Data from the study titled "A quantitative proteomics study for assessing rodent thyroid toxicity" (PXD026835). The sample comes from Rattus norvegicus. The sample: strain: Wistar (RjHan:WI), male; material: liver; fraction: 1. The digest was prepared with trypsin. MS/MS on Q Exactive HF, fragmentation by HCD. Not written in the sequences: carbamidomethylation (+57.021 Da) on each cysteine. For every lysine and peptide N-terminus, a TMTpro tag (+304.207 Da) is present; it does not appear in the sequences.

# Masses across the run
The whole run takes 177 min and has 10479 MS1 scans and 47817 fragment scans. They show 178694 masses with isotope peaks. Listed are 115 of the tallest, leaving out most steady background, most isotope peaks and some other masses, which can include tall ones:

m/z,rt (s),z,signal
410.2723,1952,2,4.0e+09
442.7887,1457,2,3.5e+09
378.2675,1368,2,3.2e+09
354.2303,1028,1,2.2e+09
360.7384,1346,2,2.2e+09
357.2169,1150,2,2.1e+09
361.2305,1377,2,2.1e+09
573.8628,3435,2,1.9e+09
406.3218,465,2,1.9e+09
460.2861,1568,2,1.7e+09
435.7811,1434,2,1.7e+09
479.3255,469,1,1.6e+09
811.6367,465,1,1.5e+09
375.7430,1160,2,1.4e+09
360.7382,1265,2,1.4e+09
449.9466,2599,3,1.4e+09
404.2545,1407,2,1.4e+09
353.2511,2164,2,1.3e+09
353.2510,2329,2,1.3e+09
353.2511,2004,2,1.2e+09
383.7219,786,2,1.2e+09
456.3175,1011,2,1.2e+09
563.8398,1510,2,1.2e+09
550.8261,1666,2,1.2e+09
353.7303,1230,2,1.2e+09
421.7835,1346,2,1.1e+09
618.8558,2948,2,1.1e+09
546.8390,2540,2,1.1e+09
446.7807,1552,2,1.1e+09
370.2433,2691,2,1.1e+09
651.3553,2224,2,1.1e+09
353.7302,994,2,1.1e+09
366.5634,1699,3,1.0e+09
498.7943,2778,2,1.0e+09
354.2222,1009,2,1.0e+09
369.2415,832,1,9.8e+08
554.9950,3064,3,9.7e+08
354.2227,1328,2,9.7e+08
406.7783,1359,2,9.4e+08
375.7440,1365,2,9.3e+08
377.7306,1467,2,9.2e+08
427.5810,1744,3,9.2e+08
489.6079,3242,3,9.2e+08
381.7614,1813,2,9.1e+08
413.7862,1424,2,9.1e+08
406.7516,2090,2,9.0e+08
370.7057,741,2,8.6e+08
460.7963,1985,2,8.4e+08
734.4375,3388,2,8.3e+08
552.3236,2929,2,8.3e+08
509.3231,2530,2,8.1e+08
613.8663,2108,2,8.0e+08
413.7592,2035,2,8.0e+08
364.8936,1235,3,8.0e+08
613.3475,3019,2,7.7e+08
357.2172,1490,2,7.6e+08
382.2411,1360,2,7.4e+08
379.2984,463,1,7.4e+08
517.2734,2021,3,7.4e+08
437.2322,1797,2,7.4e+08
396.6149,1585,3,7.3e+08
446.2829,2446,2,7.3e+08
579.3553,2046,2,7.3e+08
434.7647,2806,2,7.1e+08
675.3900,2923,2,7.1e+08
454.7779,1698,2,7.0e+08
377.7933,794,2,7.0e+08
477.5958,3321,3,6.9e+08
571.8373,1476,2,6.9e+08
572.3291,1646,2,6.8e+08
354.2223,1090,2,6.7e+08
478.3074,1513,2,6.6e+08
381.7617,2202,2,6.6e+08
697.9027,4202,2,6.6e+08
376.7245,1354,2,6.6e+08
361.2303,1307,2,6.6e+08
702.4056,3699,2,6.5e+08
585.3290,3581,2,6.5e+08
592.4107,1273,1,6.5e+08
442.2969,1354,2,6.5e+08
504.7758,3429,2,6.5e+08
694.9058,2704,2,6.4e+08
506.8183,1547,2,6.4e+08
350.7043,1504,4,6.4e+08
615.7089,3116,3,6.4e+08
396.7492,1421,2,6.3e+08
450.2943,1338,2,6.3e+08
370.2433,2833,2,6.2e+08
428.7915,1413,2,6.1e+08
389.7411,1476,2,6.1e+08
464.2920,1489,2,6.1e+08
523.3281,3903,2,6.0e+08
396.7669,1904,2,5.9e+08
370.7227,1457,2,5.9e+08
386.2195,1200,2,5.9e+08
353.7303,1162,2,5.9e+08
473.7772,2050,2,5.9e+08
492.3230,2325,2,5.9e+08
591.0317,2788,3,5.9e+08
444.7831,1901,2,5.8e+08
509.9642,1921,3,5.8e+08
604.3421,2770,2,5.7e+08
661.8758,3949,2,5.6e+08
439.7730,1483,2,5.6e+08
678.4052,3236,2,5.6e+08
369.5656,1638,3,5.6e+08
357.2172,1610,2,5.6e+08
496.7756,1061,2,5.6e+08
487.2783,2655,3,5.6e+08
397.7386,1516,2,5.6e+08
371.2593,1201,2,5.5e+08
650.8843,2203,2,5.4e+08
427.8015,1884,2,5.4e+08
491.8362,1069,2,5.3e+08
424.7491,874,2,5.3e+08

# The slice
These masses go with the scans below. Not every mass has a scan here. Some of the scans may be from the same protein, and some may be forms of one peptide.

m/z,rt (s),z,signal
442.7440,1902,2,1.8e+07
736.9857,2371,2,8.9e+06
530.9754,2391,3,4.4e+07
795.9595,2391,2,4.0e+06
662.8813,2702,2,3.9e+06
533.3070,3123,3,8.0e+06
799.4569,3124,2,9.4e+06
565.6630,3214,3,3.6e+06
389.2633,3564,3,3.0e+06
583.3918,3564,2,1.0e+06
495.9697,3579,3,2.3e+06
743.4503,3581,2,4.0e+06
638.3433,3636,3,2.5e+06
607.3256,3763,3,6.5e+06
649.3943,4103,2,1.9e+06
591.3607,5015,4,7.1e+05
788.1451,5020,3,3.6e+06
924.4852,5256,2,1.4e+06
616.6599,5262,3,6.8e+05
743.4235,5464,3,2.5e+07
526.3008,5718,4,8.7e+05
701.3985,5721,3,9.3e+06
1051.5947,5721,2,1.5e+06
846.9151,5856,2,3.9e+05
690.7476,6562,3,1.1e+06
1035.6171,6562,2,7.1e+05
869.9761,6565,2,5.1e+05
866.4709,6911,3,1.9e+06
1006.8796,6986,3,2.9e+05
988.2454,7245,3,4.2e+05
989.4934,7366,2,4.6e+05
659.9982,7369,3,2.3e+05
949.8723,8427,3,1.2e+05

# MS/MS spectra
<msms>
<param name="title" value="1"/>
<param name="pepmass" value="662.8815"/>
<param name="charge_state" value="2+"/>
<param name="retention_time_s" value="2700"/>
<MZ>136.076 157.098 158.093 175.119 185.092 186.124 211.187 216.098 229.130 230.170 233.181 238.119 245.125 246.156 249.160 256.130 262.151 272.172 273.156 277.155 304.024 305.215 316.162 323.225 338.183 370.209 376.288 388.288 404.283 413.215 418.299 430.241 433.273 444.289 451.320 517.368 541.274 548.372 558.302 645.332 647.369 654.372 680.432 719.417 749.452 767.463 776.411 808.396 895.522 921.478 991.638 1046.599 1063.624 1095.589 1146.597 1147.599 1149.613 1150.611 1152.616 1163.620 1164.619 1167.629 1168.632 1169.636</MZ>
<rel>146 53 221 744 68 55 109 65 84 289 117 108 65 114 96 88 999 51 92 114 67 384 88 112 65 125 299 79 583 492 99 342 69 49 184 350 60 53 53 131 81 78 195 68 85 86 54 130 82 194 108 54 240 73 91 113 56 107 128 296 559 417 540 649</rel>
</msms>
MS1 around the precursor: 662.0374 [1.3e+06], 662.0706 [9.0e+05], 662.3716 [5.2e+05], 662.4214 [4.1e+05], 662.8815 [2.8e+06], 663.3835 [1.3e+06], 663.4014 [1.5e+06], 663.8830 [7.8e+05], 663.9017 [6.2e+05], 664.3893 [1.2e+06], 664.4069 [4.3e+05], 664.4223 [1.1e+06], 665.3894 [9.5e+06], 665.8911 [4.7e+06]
Interpreted peaks: 136.08 = Imm-Y; 158.09 = y1-17; 175.12 = y1; 229.13 = y2-17; 238.12 = int(PSA-18); 246.16 = y2; 256.13 = int(PSA); 305.22 = cleaved tag; 316.16 = y3-17; 376.29 = a1; 404.28 = b1; 413.22 = y4-17; 430.24 = y4; 517.37 = b2; 541.27 = y5-17; 558.30 = y5; 645.33 = y6; 654.37 = precursor-17^2; 680.43 = b3; 749.45 = b4-18; 767.46 = b4; 808.40 = y7; 895.52 = b5; 921.48 = y8
Assignment: VIYSQPSAR (0.99)
Source protein: Junctional adhesion molecule A (F11r, Q9JHY1)

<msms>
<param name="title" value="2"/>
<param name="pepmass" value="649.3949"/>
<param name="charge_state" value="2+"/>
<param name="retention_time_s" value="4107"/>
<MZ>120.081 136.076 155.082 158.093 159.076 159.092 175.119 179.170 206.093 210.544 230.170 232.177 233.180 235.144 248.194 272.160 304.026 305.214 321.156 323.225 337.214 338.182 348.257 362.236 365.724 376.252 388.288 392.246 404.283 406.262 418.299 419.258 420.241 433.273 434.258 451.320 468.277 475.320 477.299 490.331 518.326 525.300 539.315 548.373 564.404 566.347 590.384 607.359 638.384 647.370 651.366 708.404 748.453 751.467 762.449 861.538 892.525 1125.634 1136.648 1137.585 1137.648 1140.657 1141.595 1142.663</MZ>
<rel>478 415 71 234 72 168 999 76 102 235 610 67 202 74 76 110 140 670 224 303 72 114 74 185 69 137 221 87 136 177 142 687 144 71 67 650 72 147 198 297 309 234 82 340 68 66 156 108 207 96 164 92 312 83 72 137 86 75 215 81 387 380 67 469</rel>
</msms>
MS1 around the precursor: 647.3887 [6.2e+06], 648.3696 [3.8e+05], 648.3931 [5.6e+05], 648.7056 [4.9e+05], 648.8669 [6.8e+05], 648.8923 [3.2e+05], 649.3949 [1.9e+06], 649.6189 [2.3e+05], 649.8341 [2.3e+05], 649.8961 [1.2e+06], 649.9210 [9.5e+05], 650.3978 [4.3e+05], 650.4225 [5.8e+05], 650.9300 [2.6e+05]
Interpreted peaks: 136.08 = Imm-Y; 158.09 = y1-17; 175.12 = y1; 272.16 = int(ITG); 305.21 = cleaved tag; 321.16 = y2-17; 338.18 = y2; 406.26 = b1; 477.30 = b2; 590.38 = b3; 607.36 = y5; 708.40 = y6; 748.45 = b5; 861.54 = b6; 892.53 = y8
Assignment: TAITGLVYR (0.99)
Source protein: ATP-binding cassette sub-family C member 6 (Abcc6, O88269)

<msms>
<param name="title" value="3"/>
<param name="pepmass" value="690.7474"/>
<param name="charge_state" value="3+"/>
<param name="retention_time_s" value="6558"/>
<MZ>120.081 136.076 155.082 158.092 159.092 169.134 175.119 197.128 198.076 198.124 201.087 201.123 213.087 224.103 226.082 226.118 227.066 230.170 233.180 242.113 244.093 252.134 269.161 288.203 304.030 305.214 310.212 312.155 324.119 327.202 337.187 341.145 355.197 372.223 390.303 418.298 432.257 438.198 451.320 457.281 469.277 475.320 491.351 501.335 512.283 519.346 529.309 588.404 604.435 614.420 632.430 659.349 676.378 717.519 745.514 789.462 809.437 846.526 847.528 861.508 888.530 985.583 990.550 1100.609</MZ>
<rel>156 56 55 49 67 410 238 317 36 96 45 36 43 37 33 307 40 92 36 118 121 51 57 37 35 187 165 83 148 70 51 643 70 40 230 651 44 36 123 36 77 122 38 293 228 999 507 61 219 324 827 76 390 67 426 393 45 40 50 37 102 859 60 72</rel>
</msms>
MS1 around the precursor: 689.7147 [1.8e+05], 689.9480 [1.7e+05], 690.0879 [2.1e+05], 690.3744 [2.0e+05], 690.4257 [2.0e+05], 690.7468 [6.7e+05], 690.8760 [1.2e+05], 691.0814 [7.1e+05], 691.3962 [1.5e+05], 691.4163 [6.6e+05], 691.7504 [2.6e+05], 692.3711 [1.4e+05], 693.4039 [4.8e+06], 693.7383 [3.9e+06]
Interpreted peaks: 120.08 = Imm-F; 155.08 = int(PG); 158.09 = y1-17; 169.13 = int(PV-28); 175.12 = y1; 197.13 = int(PV); 198.12 = int(PQ-28); 201.12 = int(SL); 213.09 = int(DP); 224.10 = int(PGS-18); 226.12 = int(PQ); 242.11 = int(PGS); 244.09 = int(QD); 288.20 = y2; 305.21 = cleaved tag; 310.21 = int(PVL); 312.16 = int(DPV); 341.15 = int(PQD); 355.20 = int(PGSL); 390.30 = a1; 418.30 = b1; 432.26 = y4; 438.20 = int(PQDP); 457.28 = int(PVLF); 491.35 = a2; 501.34 = b2-18; 512.28 = y5-17; 519.35 = b2; 529.31 = y5; 604.44 = a3; 614.42 = b3-18; 632.43 = b3; 659.35 = y6-17; 676.38 = y6; 717.52 = a4; 745.51 = b4; 789.46 = y7; 888.53 = y8; 985.58 = y9; 1100.61 = y10
Assignment: ITIIPQDPVLFPGSLR (0.99)
Source protein: ATP-binding cassette sub-family C member 6 (Abcc6, O88269)

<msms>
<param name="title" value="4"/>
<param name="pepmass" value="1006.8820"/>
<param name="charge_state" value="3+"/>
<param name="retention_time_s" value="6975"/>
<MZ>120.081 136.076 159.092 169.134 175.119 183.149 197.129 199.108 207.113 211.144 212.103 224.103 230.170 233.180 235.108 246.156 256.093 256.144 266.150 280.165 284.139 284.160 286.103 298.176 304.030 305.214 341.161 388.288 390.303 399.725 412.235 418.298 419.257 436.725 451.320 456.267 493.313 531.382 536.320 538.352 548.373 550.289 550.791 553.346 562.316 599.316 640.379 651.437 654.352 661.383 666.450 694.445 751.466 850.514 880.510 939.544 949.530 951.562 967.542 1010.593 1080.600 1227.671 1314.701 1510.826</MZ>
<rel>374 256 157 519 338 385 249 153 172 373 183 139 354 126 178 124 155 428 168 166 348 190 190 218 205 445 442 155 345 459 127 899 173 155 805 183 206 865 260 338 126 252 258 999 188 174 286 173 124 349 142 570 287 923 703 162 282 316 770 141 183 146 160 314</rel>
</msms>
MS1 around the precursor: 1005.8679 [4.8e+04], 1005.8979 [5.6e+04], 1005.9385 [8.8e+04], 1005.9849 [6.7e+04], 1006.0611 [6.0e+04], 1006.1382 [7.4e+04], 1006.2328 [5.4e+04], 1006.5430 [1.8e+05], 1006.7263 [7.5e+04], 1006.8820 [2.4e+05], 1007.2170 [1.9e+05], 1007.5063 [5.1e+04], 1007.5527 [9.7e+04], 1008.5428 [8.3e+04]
Interpreted peaks: 120.08 = Imm-F; 136.08 = Imm-Y; 159.09 = Imm-W; 169.13 = int(PV-28); 175.12 = y1; 183.15 = int(PL-28); 197.13 = int(PV); 199.11 = int(TP); 207.11 = int(SF-28); 211.14 = int(PL); 235.11 = int(SF); 246.16 = y2; 256.14 = int(PW-28); 266.15 = int(PVS-18); 280.17 = int(VTP-18); 284.14 = int(PW); 284.16 = int(PVS); 298.18 = int(VTP); 305.21 = cleaved tag; 341.16 = int(PWG); 390.30 = a1; 418.30 = b1; 531.38 = b2; 536.32 = y5-17; 553.35 = y5; 640.38 = y6; 666.45 = a3; 694.45 = b3; 751.47 = b4; 850.51 = y8; 880.51 = b5; 939.54 = a6; 949.53 = b6-18; 951.56 = y9; 967.54 = b6; 1080.60 = y10; 1227.67 = y11; 1314.70 = y12; 1510.83 = y14
Assignment: LLYGESPWGVTPVSFETPLSPPIAR via the M+1 peak (0.99)
Source protein: acetyl-CoA carboxylase (Acacb, A0A0G2K1F2)

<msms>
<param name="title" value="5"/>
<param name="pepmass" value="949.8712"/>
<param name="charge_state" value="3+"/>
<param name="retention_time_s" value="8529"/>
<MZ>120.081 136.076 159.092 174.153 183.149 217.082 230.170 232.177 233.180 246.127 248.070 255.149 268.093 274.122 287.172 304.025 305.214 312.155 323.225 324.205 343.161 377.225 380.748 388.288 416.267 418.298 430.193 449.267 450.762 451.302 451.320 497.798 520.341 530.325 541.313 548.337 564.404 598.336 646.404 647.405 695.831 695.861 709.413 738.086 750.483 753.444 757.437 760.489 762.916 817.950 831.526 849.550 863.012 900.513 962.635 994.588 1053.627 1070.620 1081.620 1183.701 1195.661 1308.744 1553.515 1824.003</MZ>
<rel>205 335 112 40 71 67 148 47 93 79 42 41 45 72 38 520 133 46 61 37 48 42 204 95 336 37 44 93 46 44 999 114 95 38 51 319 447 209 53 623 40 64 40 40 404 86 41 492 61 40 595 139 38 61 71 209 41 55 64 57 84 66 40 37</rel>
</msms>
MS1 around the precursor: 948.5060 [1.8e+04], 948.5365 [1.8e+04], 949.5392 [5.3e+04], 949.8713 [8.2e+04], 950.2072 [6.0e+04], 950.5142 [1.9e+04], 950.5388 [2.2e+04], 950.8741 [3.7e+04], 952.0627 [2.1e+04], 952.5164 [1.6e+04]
Interpreted peaks: nothing assigned
Assignment: no confident match

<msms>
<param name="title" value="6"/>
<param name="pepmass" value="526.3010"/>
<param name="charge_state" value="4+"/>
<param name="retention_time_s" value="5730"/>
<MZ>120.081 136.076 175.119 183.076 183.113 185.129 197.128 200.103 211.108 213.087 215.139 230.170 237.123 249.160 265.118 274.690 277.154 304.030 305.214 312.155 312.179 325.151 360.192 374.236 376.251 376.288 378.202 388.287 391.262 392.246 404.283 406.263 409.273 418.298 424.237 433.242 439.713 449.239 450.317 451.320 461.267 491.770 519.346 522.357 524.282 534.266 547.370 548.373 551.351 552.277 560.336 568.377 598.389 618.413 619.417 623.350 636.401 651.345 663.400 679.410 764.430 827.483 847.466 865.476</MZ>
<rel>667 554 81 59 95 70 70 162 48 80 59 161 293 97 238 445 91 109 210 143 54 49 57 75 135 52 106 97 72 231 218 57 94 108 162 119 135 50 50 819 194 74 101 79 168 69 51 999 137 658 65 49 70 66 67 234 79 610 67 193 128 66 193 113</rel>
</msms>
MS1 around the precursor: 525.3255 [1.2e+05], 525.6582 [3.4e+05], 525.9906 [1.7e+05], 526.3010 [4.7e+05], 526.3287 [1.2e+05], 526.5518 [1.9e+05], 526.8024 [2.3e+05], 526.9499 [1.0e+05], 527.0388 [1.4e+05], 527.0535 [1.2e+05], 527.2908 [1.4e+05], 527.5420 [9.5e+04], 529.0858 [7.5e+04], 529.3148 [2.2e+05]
Interpreted peaks: 136.08 = Imm-Y; 185.13 = int(LA); 197.13 = int(IT-18); 200.10 = int(AQ); 213.09 = int(DP); 215.14 = int(IT); 237.12 = int(TY-28); 249.16 = int(YL-28); 265.12 = int(TY); 274.69 = y2^2; 277.15 = int(YL); 305.21 = cleaved tag; 312.16 = int(VDP); 360.19 = int(ITY-18); 378.20 = int(ITY); 392.25 = b1; 449.24 = int(TYLA); 451.32 = y1; 524.28 = a2; 534.27 = b2-18; 548.37 = y2; 552.28 = b2; 623.35 = a3; 651.35 = b3; 663.40 = y3; 764.43 = b4; 847.47 = b5-18; 865.48 = b5
Assignment: SCVITYLAQVDPK (0.99)
Source protein: StAR-related lipid transfer domain containing 10 (Stard10, Q5BJN1)

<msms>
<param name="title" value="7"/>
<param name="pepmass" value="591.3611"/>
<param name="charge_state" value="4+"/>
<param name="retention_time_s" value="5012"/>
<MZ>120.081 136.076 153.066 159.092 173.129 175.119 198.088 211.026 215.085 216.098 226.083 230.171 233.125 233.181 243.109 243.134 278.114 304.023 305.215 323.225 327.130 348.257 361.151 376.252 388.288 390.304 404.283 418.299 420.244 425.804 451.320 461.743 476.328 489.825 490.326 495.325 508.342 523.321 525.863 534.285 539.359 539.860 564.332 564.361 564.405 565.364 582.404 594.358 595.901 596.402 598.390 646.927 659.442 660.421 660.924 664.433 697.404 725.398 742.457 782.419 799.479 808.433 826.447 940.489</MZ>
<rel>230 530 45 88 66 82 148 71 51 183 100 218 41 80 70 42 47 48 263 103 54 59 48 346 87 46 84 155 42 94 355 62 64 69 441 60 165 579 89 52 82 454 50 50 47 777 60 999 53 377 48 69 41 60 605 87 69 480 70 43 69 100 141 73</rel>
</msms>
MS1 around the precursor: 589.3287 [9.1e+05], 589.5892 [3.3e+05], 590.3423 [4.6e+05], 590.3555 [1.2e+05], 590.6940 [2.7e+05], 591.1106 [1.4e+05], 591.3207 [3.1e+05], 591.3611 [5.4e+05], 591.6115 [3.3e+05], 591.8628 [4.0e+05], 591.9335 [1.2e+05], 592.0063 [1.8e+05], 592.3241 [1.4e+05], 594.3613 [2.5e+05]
Interpreted peaks: 136.08 = Imm-Y; 198.09 = int(NT-18); 216.10 = int(NT); 243.13 = int(LE); 278.11 = int(YN); 305.22 = cleaved tag; 390.30 = a1; 418.30 = b1; 425.80 = b2^2; 451.32 = y1; 490.33 = b3^2; 508.34 = y2; 539.86 = b4^2; 565.36 = y3; 596.40 = b5^2; 660.92 = b6^2; 664.43 = y4; 742.46 = b7^2; 799.48 = b8^2
Assignment: IKEVLEYNTVGGK (0.99)
Source protein: Farnesyl pyrophosphate synthase (Fdps, P05369)

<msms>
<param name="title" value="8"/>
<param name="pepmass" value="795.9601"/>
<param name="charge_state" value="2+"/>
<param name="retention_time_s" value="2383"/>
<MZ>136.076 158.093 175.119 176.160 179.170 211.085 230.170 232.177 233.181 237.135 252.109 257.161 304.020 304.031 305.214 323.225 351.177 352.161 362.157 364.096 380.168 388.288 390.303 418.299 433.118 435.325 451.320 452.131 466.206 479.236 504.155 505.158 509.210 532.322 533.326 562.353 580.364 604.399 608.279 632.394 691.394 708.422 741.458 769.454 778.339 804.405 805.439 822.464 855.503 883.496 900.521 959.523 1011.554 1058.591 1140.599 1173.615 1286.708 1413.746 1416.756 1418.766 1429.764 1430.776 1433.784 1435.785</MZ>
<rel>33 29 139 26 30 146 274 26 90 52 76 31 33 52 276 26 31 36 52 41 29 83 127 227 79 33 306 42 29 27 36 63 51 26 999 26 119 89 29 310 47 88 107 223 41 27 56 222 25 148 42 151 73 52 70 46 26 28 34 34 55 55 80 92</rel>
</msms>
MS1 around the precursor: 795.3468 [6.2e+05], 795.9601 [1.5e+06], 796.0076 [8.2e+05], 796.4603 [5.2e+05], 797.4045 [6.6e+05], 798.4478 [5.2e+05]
Interpreted peaks: 237.14 = int(VH); 252.11 = int(HN); 305.21 = cleaved tag; 351.18 = int(VHN); 352.16 = int(DVH); 380.17 = int(HNQ); 390.30 = a1; 418.30 = b1; 451.32 = y1; 466.21 = int(DVHN); 479.24 = int(VHNQ); 509.21 = int(HNQE); 533.33 = b2; 562.35 = y2-18; 580.36 = y2; 604.40 = a3; 632.39 = b3; 691.39 = y3-17; 708.42 = y3; 741.46 = a4; 769.45 = b4; 805.44 = y4-17; 822.46 = y4; 855.50 = a5; 883.50 = b5; 959.52 = y5; 1011.55 = b6; 1058.59 = y6; 1140.60 = b7; 1173.62 = y7
Assignment: LDVHNQEK (0.99)
Source protein: Farnesyl pyrophosphate synthase (Fdps, P05369)

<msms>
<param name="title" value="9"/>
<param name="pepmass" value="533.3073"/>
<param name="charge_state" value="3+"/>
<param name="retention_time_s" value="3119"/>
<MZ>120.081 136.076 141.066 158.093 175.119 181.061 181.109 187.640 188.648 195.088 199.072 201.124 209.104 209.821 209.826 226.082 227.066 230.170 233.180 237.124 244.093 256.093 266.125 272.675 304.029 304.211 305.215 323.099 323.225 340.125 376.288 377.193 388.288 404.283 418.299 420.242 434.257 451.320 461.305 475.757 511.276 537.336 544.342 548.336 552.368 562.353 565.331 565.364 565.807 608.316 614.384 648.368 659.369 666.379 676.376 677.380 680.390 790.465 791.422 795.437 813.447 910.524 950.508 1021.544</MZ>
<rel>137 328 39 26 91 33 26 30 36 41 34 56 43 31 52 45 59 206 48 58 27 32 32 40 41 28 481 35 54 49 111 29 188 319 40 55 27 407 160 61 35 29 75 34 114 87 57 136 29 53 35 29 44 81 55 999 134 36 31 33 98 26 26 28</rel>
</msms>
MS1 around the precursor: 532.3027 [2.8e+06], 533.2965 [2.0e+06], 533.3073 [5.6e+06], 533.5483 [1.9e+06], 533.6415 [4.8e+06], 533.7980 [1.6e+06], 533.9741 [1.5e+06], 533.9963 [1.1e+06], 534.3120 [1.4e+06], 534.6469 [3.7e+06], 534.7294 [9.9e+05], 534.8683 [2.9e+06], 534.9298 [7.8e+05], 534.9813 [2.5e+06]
Interpreted peaks: 244.09 = int(QD); 305.22 = cleaved tag; 376.29 = a1; 404.28 = b1; 451.32 = y1; 461.31 = b2; 544.34 = b3-18; 548.34 = y2-17; 562.35 = b3; 565.36 = y2; 659.37 = b4-18; 677.38 = b4; 680.39 = y3; 790.47 = b5; 791.42 = y4-17
Assignment: VGTDIQDNK (0.99)
Source protein: Farnesyl pyrophosphate synthase (Fdps, P05369)

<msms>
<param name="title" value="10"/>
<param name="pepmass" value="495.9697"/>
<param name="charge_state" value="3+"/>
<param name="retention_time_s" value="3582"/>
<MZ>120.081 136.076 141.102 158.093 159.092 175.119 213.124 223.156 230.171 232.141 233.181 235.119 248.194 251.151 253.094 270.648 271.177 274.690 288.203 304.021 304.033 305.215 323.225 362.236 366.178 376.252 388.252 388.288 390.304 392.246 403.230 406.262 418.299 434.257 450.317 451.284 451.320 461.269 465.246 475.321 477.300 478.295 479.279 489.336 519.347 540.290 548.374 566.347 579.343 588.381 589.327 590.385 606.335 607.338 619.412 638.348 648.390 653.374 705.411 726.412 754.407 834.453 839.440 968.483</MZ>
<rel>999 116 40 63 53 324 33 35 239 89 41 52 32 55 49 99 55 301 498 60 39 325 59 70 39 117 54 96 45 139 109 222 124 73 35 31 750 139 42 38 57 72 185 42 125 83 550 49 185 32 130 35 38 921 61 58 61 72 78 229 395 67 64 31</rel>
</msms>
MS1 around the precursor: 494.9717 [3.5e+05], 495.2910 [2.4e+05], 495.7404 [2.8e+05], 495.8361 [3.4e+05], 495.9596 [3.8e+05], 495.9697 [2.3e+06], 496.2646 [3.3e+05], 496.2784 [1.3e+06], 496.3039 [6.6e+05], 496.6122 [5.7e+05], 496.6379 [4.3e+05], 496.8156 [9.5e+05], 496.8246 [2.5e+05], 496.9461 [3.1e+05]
Interpreted peaks: 120.08 = Imm-F; 274.69 = y2^2; 305.22 = cleaved tag; 392.25 = b1; 451.28 = a2; 451.32 = y1; 461.27 = b2-18; 479.28 = b2; 548.37 = y2; 579.34 = a3; 589.33 = b3-18; 607.34 = b3; 619.41 = y3; 726.41 = a4; 754.41 = b4
Assignment: SSQFLAPK (0.99)
Source protein: StAR-related lipid transfer domain containing 10 (Stard10, Q5BJN1)
Probable second peptide in the scan: TLEGELHDLR, charge 3, m/z 496.28; its peaks: 175.12 = y1; 288.20 = y2; 403.23 = y3; 519.35 = b2; 540.29 = y4; 648.39 = b3; 653.37 = y5; 705.41 = b4; 834.45 = b5; 839.44 = y7; 968.48 = y8

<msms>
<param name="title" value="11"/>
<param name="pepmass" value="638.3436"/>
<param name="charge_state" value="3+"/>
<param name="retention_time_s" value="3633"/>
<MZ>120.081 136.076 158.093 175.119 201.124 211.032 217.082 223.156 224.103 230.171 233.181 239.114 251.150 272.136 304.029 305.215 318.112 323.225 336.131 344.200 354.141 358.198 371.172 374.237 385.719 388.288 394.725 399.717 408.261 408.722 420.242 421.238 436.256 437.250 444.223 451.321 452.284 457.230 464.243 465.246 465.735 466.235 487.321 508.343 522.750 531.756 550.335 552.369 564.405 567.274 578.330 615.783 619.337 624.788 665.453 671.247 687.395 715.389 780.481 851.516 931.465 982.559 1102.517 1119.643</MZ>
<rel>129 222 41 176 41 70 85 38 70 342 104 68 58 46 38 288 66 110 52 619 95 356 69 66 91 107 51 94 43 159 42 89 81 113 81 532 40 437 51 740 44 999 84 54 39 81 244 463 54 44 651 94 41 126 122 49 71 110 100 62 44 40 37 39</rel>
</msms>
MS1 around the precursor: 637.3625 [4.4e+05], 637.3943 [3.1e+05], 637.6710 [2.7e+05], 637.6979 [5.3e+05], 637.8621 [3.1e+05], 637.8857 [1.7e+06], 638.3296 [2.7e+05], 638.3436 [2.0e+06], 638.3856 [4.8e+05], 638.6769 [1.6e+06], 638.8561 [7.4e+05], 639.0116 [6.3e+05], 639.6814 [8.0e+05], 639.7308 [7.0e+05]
Interpreted peaks: 217.08 = int(TD); 223.16 = int(LH-28); 239.11 = int(HT); 251.15 = int(LH); 305.22 = cleaved tag; 318.11 = int(DMA); 336.13 = int(HTD-18); 354.14 = int(HTD); 358.20 = b3^2; 399.72 = b4-18^2; 408.72 = b4^2; 437.25 = a1; 451.32 = y1; 457.23 = b5-18^2; 465.25 = b1; 466.24 = b5^2; 522.75 = b6-18^2; 531.76 = b6^2; 550.34 = a2; 552.37 = y2; 567.27 = b7^2; 578.33 = b2; 615.78 = b8-18^2; 624.79 = b8^2; 665.45 = y3; 687.40 = a3; 715.39 = b3; 780.48 = y4; 851.52 = y5; 931.47 = b5; 982.56 = y6
Assignment: CLHTDMADITK (0.99)
Source protein: N-acetyltransferase 8 (Nat8, Q9QXT3) (or a close relative)

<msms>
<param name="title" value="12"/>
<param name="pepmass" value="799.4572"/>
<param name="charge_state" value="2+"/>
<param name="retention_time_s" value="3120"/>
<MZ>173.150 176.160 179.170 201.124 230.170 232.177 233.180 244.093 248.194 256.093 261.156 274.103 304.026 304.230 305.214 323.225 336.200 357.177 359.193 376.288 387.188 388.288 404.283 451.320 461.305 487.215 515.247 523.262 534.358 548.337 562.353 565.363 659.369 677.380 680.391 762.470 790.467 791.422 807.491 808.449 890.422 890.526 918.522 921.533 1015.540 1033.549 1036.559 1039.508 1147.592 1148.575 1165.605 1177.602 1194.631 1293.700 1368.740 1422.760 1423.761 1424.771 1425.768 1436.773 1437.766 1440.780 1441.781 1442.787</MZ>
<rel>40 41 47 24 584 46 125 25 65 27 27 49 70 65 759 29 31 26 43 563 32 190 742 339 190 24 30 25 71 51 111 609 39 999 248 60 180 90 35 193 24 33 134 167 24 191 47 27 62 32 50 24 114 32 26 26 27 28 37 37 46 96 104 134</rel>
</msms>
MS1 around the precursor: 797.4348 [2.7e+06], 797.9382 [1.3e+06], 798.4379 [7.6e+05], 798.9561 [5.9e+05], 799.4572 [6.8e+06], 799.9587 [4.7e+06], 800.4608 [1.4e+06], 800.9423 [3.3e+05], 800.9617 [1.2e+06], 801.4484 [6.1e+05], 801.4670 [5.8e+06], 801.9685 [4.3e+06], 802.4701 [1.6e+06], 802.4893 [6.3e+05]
The same neutral mass as scan 9, in a different charge state and at about the same time. The peaks in common include scan 9's b1, b2, b3, b4, b5, y1, y2 and y3.
Interpreted peaks: 244.09 = int(QD); 256.09 = int(GTD-18); 274.10 = int(GTD); 305.21 = cleaved tag; 357.18 = int(DIQ); 376.29 = a1; 387.19 = int(GTDI); 404.28 = b1; 451.32 = y1; 461.31 = b2; 534.36 = a3; 548.34 = y2-17; 562.35 = b3; 565.36 = y2; 659.37 = b4-18; 677.38 = b4; 680.39 = y3; 762.47 = a5; 790.47 = b5; 791.42 = y4-17; 808.45 = y4; 890.53 = a6; 918.52 = b6; 921.53 = y5; 1015.54 = b7-18; 1033.55 = b7; 1036.56 = y6; 1147.59 = b8; 1177.60 = y8-17; 1194.63 = y8
Assignment: VGTDIQDNK (0.99)
Source protein: Farnesyl pyrophosphate synthase (Fdps, P05369)

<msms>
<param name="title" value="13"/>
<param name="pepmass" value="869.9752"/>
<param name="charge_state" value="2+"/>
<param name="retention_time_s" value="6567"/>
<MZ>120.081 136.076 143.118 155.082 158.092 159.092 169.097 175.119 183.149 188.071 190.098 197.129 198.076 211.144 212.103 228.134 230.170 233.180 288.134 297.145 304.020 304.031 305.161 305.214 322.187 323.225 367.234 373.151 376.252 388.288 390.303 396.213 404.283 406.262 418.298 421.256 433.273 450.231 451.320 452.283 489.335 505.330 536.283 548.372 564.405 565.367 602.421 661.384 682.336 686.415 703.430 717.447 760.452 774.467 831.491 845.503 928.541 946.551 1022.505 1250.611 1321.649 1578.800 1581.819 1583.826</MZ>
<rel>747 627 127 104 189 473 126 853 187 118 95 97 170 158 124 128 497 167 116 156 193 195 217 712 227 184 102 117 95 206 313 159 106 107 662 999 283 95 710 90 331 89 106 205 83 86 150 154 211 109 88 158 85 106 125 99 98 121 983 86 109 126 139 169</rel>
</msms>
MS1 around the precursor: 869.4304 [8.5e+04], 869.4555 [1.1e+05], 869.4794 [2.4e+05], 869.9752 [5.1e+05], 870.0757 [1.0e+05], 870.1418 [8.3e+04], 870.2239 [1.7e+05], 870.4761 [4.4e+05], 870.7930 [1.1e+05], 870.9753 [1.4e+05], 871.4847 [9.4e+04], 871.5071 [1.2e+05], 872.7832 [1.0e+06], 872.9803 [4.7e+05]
Interpreted peaks: 120.08 = Imm-F; 158.09 = y1-17; 159.09 = Imm-W; 175.12 = y1; 288.13 = int(TW); 305.16 = y2-17; 305.21 = cleaved tag; 322.19 = y2; 373.15 = int(WAD); 390.30 = a1; 418.30 = b1; 421.26 = y3; 489.34 = b2; 536.28 = y4; 602.42 = b3; 717.45 = b4; 774.47 = b5; 845.50 = b6; 928.54 = b7-18; 946.55 = b7; 1022.51 = y9; 1250.61 = y11; 1321.65 = y12
Assignment: LALDGATWADVFR (0.99)
Source protein: Putative phospholipase B-like 2 (Plbd2, Q4QQW8)

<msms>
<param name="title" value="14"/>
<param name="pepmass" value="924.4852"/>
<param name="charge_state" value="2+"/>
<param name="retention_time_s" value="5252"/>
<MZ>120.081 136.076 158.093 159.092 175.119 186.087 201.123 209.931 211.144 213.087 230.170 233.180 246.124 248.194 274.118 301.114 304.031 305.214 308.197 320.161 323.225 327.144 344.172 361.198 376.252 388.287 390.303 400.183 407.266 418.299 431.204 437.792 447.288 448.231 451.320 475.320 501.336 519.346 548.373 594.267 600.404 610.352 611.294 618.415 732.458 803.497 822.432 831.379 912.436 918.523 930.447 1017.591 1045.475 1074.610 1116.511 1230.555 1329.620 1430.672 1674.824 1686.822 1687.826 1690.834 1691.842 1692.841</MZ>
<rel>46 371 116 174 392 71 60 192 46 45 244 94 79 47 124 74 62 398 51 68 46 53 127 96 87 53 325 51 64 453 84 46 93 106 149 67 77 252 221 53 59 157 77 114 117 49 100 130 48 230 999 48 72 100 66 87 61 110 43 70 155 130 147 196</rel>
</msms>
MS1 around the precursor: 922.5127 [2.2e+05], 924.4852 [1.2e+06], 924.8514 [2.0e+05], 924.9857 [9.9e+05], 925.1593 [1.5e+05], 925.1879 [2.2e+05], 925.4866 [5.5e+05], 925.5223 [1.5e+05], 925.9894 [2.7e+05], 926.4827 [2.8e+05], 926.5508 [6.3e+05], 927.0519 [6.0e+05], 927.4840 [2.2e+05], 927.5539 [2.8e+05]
Interpreted peaks: 136.08 = Imm-Y; 158.09 = y1-17; 159.09 = Imm-W; 175.12 = y1; 186.09 = int(NA); 201.12 = int(TV); 246.12 = int(SW-28); 274.12 = int(SW); 301.11 = int(NAD); 305.21 = cleaved tag; 320.16 = int(VGY); 344.17 = y2-17; 361.20 = y2; 390.30 = a1; 400.18 = int(VNAD); 418.30 = b1; 431.20 = y3-17; 448.23 = y3; 501.34 = b2-18; 519.35 = b2; 594.27 = y4-17; 600.40 = b3-18; 611.29 = y4; 618.42 = b3; 732.46 = b4; 803.50 = b5; 831.38 = y6; 912.44 = y7-18; 918.52 = b6; 930.45 = y7; 1017.59 = b7; 1045.48 = y8; 1074.61 = b8; 1116.51 = y9; 1230.56 = y10; 1329.62 = y11; 1430.67 = y12
Assignment: LTVNADVGYYSWR (0.99)
Source protein: StAR-related lipid transfer domain containing 10 (Stard10, Q5BJN1)

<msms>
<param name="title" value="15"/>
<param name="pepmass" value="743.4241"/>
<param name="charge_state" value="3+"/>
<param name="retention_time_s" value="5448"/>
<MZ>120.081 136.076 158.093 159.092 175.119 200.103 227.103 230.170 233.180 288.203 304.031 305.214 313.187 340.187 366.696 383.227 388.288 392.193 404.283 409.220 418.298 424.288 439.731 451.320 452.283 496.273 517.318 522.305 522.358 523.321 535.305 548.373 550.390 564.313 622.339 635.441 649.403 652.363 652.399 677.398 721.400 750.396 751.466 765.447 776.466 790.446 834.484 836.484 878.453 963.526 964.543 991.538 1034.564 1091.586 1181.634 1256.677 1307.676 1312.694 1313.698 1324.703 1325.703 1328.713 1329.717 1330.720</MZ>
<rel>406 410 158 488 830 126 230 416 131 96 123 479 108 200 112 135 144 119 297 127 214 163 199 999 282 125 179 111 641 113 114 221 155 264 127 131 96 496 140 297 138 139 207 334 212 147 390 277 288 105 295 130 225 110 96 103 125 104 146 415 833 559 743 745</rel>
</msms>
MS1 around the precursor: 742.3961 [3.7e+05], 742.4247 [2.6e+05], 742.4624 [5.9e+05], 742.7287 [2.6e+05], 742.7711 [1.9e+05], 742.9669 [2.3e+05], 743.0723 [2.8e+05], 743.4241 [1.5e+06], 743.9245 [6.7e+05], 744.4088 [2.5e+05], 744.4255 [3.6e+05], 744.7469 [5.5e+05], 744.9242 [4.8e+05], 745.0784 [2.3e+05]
Interpreted peaks: 305.21 = cleaved tag; 451.32 = y1; 535.31 = b2; 550.39 = y2; 622.34 = b3; 750.40 = b4; 751.47 = y4; 878.45 = b5; 991.54 = b6
Assignment: ETSQQLMIELNSVK (0.90)
Source protein: Early endosome antigen 1 (Eea1, A0A8I6AIN6)

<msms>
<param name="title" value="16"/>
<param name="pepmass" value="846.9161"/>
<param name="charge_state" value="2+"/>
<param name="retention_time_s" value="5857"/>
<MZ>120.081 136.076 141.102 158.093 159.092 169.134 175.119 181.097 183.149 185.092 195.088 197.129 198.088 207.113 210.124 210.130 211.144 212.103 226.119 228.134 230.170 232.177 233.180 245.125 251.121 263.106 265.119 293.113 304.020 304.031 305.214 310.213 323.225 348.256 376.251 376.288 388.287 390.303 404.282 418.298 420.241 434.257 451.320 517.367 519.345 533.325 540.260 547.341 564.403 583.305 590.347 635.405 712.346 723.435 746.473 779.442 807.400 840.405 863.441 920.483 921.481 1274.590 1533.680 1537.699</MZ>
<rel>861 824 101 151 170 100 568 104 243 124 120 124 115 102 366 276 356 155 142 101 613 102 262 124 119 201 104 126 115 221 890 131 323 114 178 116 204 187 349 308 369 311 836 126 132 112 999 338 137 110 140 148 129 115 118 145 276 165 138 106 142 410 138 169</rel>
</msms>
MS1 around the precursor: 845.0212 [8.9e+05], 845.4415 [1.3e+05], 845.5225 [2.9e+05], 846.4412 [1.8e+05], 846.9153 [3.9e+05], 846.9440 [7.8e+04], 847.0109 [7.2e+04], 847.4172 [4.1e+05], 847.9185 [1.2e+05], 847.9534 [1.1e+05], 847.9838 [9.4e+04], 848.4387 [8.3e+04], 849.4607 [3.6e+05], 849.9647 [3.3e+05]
Interpreted peaks: 120.08 = Imm-F; 136.08 = Imm-Y; 158.09 = y1-17; 175.12 = y1; 245.13 = y2-17; 305.21 = cleaved tag; 420.24 = b1; 540.26 = y4; 583.31 = b2; 712.35 = b3; 840.41 = b4
Assignment: DYEQVVDMFSR (0.99)
Source protein: N-acetyltransferase 8 (Nat8, Q9QXT3)

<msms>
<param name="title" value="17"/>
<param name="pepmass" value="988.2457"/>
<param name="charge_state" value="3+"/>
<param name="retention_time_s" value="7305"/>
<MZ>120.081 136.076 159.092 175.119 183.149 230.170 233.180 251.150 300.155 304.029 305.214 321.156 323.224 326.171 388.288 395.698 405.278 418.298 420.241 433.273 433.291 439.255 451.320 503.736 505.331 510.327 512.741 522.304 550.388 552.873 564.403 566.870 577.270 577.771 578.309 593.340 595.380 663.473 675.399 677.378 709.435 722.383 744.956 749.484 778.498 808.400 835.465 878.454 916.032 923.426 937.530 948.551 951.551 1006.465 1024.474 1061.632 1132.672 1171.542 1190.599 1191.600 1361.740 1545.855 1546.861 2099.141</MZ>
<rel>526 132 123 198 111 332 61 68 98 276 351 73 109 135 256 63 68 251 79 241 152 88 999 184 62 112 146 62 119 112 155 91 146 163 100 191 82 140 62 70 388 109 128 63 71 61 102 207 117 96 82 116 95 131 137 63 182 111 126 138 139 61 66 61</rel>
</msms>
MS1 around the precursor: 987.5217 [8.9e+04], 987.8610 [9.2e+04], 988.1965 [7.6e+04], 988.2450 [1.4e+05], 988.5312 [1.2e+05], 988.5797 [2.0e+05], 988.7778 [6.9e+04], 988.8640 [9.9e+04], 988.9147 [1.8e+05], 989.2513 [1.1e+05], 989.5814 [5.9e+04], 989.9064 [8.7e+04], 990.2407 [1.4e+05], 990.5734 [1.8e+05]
Interpreted peaks: 136.08 = Imm-Y; 175.12 = y1; 300.16 = int(LDA); 305.21 = cleaved tag; 321.16 = y2-17; 405.28 = a1; 433.27 = b1; 433.29 = b2^2; 510.33 = b4^2; 522.30 = y4; 566.87 = b5^2; 593.34 = y5; 595.38 = b6^2; 709.44 = b8^2; 722.38 = y6; 744.96 = b9^2; 835.47 = y7; 916.03 = b12^2; 948.55 = y8; 951.55 = b13^2; 1061.63 = y9; 1132.67 = y10; 1361.74 = y12; 1545.86 = y14; 1546.86 = y14+i
Assignment: QKPGIGLDAINDALLLEAAIYR (0.99)
Source protein: Farnesyl pyrophosphate synthase (Fdps, P05369)

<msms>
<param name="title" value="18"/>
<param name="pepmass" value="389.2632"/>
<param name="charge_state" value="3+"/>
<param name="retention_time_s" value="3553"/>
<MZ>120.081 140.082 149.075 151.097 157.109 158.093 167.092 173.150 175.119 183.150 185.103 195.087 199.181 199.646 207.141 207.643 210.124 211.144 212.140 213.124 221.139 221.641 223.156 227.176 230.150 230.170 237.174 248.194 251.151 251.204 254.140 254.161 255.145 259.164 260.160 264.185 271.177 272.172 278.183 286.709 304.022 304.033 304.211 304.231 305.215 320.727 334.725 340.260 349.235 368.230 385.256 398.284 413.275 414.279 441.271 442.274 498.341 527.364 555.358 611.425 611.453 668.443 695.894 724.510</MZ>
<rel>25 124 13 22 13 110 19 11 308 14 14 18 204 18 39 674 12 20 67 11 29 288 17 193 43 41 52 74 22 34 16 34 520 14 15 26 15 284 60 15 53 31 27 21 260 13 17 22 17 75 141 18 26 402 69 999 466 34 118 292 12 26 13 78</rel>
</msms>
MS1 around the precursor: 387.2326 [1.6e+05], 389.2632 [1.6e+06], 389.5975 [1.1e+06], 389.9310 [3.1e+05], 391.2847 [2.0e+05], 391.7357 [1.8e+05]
Interpreted peaks: 157.11 = y1-18; 158.09 = y1-17; 175.12 = y1; 183.15 = int(LP-28); 199.18 = int(LL-28); 211.14 = int(LP); 221.64 = b1^2; 227.18 = int(LL); 254.16 = y2-18; 255.15 = y2-17; 272.17 = y2; 278.18 = b2^2; 305.22 = cleaved tag; 334.73 = b3^2; 340.26 = int(LLL); 368.23 = y3-17; 385.26 = y3; 414.28 = a1; 442.27 = b1; 498.34 = y4; 527.36 = a2; 555.36 = b2; 611.43 = y5; 668.44 = b3; 724.51 = y6
Assignment: HLLLLPR (0.95)
Source protein: N-acetyltransferase 8 (Nat8, Q9QXT3) (or a close relative)

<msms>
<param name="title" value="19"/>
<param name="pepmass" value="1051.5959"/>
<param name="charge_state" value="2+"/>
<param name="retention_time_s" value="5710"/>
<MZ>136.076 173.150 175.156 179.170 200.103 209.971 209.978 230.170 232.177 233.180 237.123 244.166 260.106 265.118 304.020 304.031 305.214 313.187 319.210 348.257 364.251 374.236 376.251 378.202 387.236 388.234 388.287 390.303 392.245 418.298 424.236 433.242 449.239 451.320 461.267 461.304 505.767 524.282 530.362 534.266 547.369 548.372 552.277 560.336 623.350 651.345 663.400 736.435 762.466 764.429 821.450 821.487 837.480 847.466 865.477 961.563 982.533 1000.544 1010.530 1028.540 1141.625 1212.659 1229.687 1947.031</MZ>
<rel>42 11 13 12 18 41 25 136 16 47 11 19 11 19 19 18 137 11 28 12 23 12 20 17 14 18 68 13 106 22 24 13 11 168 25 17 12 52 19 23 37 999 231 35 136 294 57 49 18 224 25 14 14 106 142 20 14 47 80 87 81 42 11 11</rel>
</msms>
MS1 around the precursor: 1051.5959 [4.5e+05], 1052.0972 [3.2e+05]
The same neutral mass as scan 6, in a different charge state and at about the same time. Recurring here: scan 6's b1, b2, b3, b4, b5, y1, y2 and y3.
Interpreted peaks: 136.08 = Imm-Y; 200.10 = int(AQ); 237.12 = int(TY-28); 260.11 = int(CV); 265.12 = int(TY); 305.21 = cleaved tag; 313.19 = int(LAQ); 364.25 = a1; 378.20 = int(ITY); 392.25 = b1; 449.24 = int(TYLA); 451.32 = y1; 524.28 = a2; 530.36 = y2-18; 534.27 = b2-18; 548.37 = y2; 552.28 = b2; 623.35 = a3; 651.35 = b3; 663.40 = y3; 736.44 = a4; 762.47 = y4; 764.43 = b4; 837.48 = a5; 847.47 = b5-18; 865.48 = b5; 961.56 = y6; 1000.54 = a6; 1010.53 = b6-18; 1028.54 = b6; 1141.63 = b7; 1212.66 = b8
Assignment: SCVITYLAQVDPK (0.99)
Source protein: StAR-related lipid transfer domain containing 10 (Stard10, Q5BJN1)

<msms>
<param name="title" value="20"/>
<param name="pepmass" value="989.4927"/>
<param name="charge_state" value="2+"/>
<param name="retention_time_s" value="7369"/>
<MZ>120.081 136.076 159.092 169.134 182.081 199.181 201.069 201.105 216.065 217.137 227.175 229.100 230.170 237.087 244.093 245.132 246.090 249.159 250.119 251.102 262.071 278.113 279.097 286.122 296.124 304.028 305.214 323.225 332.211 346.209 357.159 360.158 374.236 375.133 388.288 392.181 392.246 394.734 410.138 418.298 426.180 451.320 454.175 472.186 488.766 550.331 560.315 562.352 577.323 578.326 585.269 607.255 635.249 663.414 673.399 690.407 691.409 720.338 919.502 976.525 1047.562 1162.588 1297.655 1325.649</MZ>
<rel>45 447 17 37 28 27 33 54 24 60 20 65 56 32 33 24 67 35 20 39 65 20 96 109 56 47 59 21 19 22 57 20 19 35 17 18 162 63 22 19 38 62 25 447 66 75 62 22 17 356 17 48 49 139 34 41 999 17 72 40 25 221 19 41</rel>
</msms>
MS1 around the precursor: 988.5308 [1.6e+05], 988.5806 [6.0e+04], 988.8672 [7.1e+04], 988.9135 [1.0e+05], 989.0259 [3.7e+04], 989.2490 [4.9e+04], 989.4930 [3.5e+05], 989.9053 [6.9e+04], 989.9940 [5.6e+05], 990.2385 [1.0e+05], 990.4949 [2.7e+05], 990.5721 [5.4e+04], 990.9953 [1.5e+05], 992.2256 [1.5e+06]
Interpreted peaks: 136.08 = Imm-Y; 159.09 = Imm-W; 182.08 = y1; 199.18 = int(II-28); 201.11 = int(PM-28); 217.14 = int(IM-28); 227.18 = int(II); 229.10 = int(PM); 244.09 = int(GAD); 245.13 = int(IM); 246.09 = int(MN); 278.11 = y2-18; 279.10 = y2-17; 286.12 = int(PMG); 296.12 = y2; 305.21 = cleaved tag; 357.16 = int(PMGA); 375.13 = int(MGAD); 392.18 = int(DYI); 392.25 = b1; 410.14 = y3-17; 472.19 = int(PMGAD); 550.33 = a2; 560.32 = b2-18; 578.33 = b2; 635.25 = int(PMGADY); 663.41 = a3; 673.40 = b3-18; 691.41 = b3; 919.50 = b5; 976.53 = b6; 1047.56 = b7; 1162.59 = b8; 1297.66 = a9; 1325.65 = b9
Assignment: SWLPMGADYIIMNY (0.99)
Source protein: StAR-related lipid transfer domain containing 10 (Stard10, Q5BJN1)

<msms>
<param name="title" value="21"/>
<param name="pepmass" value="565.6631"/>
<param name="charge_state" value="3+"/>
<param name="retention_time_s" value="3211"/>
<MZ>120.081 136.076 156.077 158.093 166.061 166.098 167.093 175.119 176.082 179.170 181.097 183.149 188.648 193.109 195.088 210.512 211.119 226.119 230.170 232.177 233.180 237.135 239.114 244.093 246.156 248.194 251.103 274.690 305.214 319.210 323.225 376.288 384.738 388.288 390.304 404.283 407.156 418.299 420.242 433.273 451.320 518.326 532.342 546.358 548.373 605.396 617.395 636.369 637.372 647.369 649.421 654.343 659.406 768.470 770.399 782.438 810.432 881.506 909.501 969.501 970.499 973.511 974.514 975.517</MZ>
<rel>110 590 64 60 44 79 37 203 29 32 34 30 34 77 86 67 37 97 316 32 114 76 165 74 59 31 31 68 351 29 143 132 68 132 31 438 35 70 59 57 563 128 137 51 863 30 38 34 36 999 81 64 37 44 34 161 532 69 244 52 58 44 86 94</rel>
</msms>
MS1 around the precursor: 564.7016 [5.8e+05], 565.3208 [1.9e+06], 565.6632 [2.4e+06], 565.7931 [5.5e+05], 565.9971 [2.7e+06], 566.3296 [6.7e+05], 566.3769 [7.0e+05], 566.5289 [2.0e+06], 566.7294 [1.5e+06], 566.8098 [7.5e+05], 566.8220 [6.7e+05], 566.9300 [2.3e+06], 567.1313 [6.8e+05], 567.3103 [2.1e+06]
Interpreted peaks: 136.08 = Imm-Y; 211.12 = int(HT-28); 237.14 = int(VH); 239.11 = int(HT); 244.09 = int(QD); 274.69 = y2^2; 305.21 = cleaved tag; 376.29 = a1; 384.74 = y4-18^2; 404.28 = b1; 407.16 = int(QDY); 451.32 = y1; 532.34 = b2; 548.37 = y2; 647.37 = b3; 649.42 = y3; 768.47 = y4-18; 782.44 = a4; 810.43 = b4; 881.51 = a5; 909.50 = b5
Assignment: VQDYVHTPK (0.99)
Source protein: ATP-binding cassette sub-family C member 6 (Abcc6, O88269)

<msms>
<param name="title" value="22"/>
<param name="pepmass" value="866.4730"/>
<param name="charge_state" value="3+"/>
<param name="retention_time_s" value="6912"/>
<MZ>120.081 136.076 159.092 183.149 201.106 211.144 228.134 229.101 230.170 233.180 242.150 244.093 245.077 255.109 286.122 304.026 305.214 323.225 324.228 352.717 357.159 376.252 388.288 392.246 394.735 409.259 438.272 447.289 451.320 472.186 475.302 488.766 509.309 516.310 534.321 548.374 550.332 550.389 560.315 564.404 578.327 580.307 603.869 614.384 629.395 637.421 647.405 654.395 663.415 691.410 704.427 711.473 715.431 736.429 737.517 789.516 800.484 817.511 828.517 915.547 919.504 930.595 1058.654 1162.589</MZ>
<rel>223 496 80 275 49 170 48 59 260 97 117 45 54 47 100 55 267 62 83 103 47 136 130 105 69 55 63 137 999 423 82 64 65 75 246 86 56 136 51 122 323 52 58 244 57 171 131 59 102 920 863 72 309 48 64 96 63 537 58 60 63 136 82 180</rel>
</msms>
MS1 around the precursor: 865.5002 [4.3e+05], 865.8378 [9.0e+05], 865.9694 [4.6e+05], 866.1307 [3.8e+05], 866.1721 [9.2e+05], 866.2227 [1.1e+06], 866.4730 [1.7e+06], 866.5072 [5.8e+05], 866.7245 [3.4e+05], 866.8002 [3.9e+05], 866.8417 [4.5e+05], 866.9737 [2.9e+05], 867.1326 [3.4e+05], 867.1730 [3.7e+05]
Interpreted peaks: 136.08 = Imm-Y; 159.09 = Imm-W; 244.09 = int(GAD); 286.12 = int(PMG); 305.21 = cleaved tag; 357.16 = int(PMGA); 392.25 = b1; 451.32 = y1; 472.19 = int(PMGAD); 550.33 = a2; 550.39 = y2; 560.32 = b2-18; 578.33 = b2; 637.42 = y3; 663.42 = a3; 691.41 = b3; 800.48 = y4; 919.50 = b5; 1162.59 = b8
Assignment: SWLPMGADYIIMNYSVK via the M+1 peak (0.85)
Source protein: StAR-related lipid transfer domain containing 10 (Stard10, Q5BJN1)

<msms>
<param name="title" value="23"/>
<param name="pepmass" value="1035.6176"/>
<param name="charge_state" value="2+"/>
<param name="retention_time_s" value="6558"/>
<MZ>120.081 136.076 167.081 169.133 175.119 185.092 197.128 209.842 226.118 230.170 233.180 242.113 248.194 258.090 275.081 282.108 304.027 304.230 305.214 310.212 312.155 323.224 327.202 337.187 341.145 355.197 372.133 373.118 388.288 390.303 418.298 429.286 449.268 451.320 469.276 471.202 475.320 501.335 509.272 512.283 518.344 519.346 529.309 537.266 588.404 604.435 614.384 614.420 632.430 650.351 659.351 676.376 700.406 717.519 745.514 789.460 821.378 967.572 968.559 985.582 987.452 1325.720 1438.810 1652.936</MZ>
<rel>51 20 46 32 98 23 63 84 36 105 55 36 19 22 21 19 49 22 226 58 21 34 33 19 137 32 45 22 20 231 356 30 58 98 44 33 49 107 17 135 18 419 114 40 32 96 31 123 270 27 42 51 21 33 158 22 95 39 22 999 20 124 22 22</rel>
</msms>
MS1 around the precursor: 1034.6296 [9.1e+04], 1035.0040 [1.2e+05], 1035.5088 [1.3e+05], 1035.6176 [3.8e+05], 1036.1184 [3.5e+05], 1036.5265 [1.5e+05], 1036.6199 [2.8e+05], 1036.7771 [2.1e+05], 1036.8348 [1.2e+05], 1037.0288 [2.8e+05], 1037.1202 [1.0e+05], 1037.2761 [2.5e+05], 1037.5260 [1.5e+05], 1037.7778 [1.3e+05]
Same neutral mass as scan 3, at another charge and at about the same time. The peaks in common include that scan's b2, b3, b4, y1, y5, y6, y7 and y9.
Interpreted peaks: 120.08 = Imm-F; 169.13 = int(PV-28); 175.12 = y1; 197.13 = int(PV); 226.12 = int(PQ); 242.11 = int(PGS); 305.21 = cleaved tag; 310.21 = int(PVL); 312.16 = int(DPV); 341.15 = int(PQD); 355.20 = int(PGSL); 390.30 = a1; 418.30 = b1; 501.34 = b2-18; 512.28 = y5-17; 519.35 = b2; 529.31 = y5; 537.27 = int(PQDPV); 604.44 = a3; 614.42 = b3-18; 632.43 = b3; 650.35 = int(PQDPVL); 659.35 = y6-17; 676.38 = y6; 717.52 = a4; 745.51 = b4; 789.46 = y7; 967.57 = y9-18; 968.56 = y9-17; 985.58 = y9; 1325.72 = y12; 1438.81 = y13; 1652.94 = y15
Assignment: ITIIPQDPVLFPGSLR (0.99)
Source protein: ATP-binding cassette sub-family C member 6 (Abcc6, O88269)

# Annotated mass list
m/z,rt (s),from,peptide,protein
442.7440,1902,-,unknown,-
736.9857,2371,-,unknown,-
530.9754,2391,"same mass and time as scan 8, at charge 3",LDVHNQEK,Fdps
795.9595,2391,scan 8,LDVHNQEK,Fdps
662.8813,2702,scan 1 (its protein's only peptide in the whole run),VIYSQPSAR,F11r (rests on one peptide)
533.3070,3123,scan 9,VGTDIQDNK,Fdps
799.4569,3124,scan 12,VGTDIQDNK,Fdps
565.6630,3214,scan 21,VQDYVHTPK,Abcc6
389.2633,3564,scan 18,HLLLLPR,Nat8 (or a close relative)
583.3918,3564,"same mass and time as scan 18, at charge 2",HLLLLPR,Nat8 (or a close relative)
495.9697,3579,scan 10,SSQFLAPK,Stard10
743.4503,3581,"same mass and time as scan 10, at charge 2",SSQFLAPK,Stard10
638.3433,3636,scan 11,CLHTDMADITK,Nat8 (or a close relative)
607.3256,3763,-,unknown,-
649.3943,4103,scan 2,TAITGLVYR,Abcc6
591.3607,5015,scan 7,IKEVLEYNTVGGK,Fdps
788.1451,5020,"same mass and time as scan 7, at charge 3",IKEVLEYNTVGGK,Fdps
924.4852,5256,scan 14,LTVNADVGYYSWR,Stard10
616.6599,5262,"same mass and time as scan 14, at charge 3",LTVNADVGYYSWR,Stard10
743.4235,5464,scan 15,ETSQQLMIELNSVK,Eea1
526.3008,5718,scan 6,SCVITYLAQVDPK,Stard10
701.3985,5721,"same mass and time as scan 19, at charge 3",SCVITYLAQVDPK,Stard10
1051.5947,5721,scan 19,SCVITYLAQVDPK,Stard10
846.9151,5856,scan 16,DYEQVVDMFSR,Nat8
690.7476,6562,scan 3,ITIIPQDPVLFPGSLR,Abcc6
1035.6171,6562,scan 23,ITIIPQDPVLFPGSLR,Abcc6
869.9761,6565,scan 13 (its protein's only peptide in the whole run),LALDGATWADVFR,Plbd2 (rests on one peptide)
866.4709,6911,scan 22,SWLPMGADYIIMNYSVK via the M+1 peak,Stard10
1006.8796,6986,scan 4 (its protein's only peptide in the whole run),LLYGESPWGVTPVSFETPLSPPIAR via the M+1 peak,Acacb (rests on one peptide)
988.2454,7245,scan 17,QKPGIGLDAINDALLLEAAIYR,Fdps
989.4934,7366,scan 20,SWLPMGADYIIMNY,Stard10
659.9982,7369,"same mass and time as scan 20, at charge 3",SWLPMGADYIIMNY,Stard10
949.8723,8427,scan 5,unknown,-

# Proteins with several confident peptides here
- Scans 2, 3, 21 and 23: 3 peptides of ATP-binding cassette sub-family C member 6 (Abcc6, O88269). These scans cover residues 381-389, 1235-1243 and 1341-1356 of its 1502 residues.
- Scans 6, 10, 14, 19, 20 and 22: 5 peptides of StAR-related lipid transfer domain containing 10 (Stard10, Q5BJN1). These scans cover residues 183-195, 210-226, 255-267 and 278-285 of its 365 residues.
- Scans 7, 8, 9, 12 and 17: 4 peptides of Farnesyl pyrophosphate synthase (Fdps, P05369). These scans cover residues 7-14, 45-57, 120-141 and 258-266 of its 353 residues.
- Scans 11, 16 and 18: 3 peptides of N-acetyltransferase 8 (Nat8, Q9QXT3). These scans cover residues 13-23, 35-41 and 89-99 of its 222 residues. 2 of the peptides could also come from a close relative.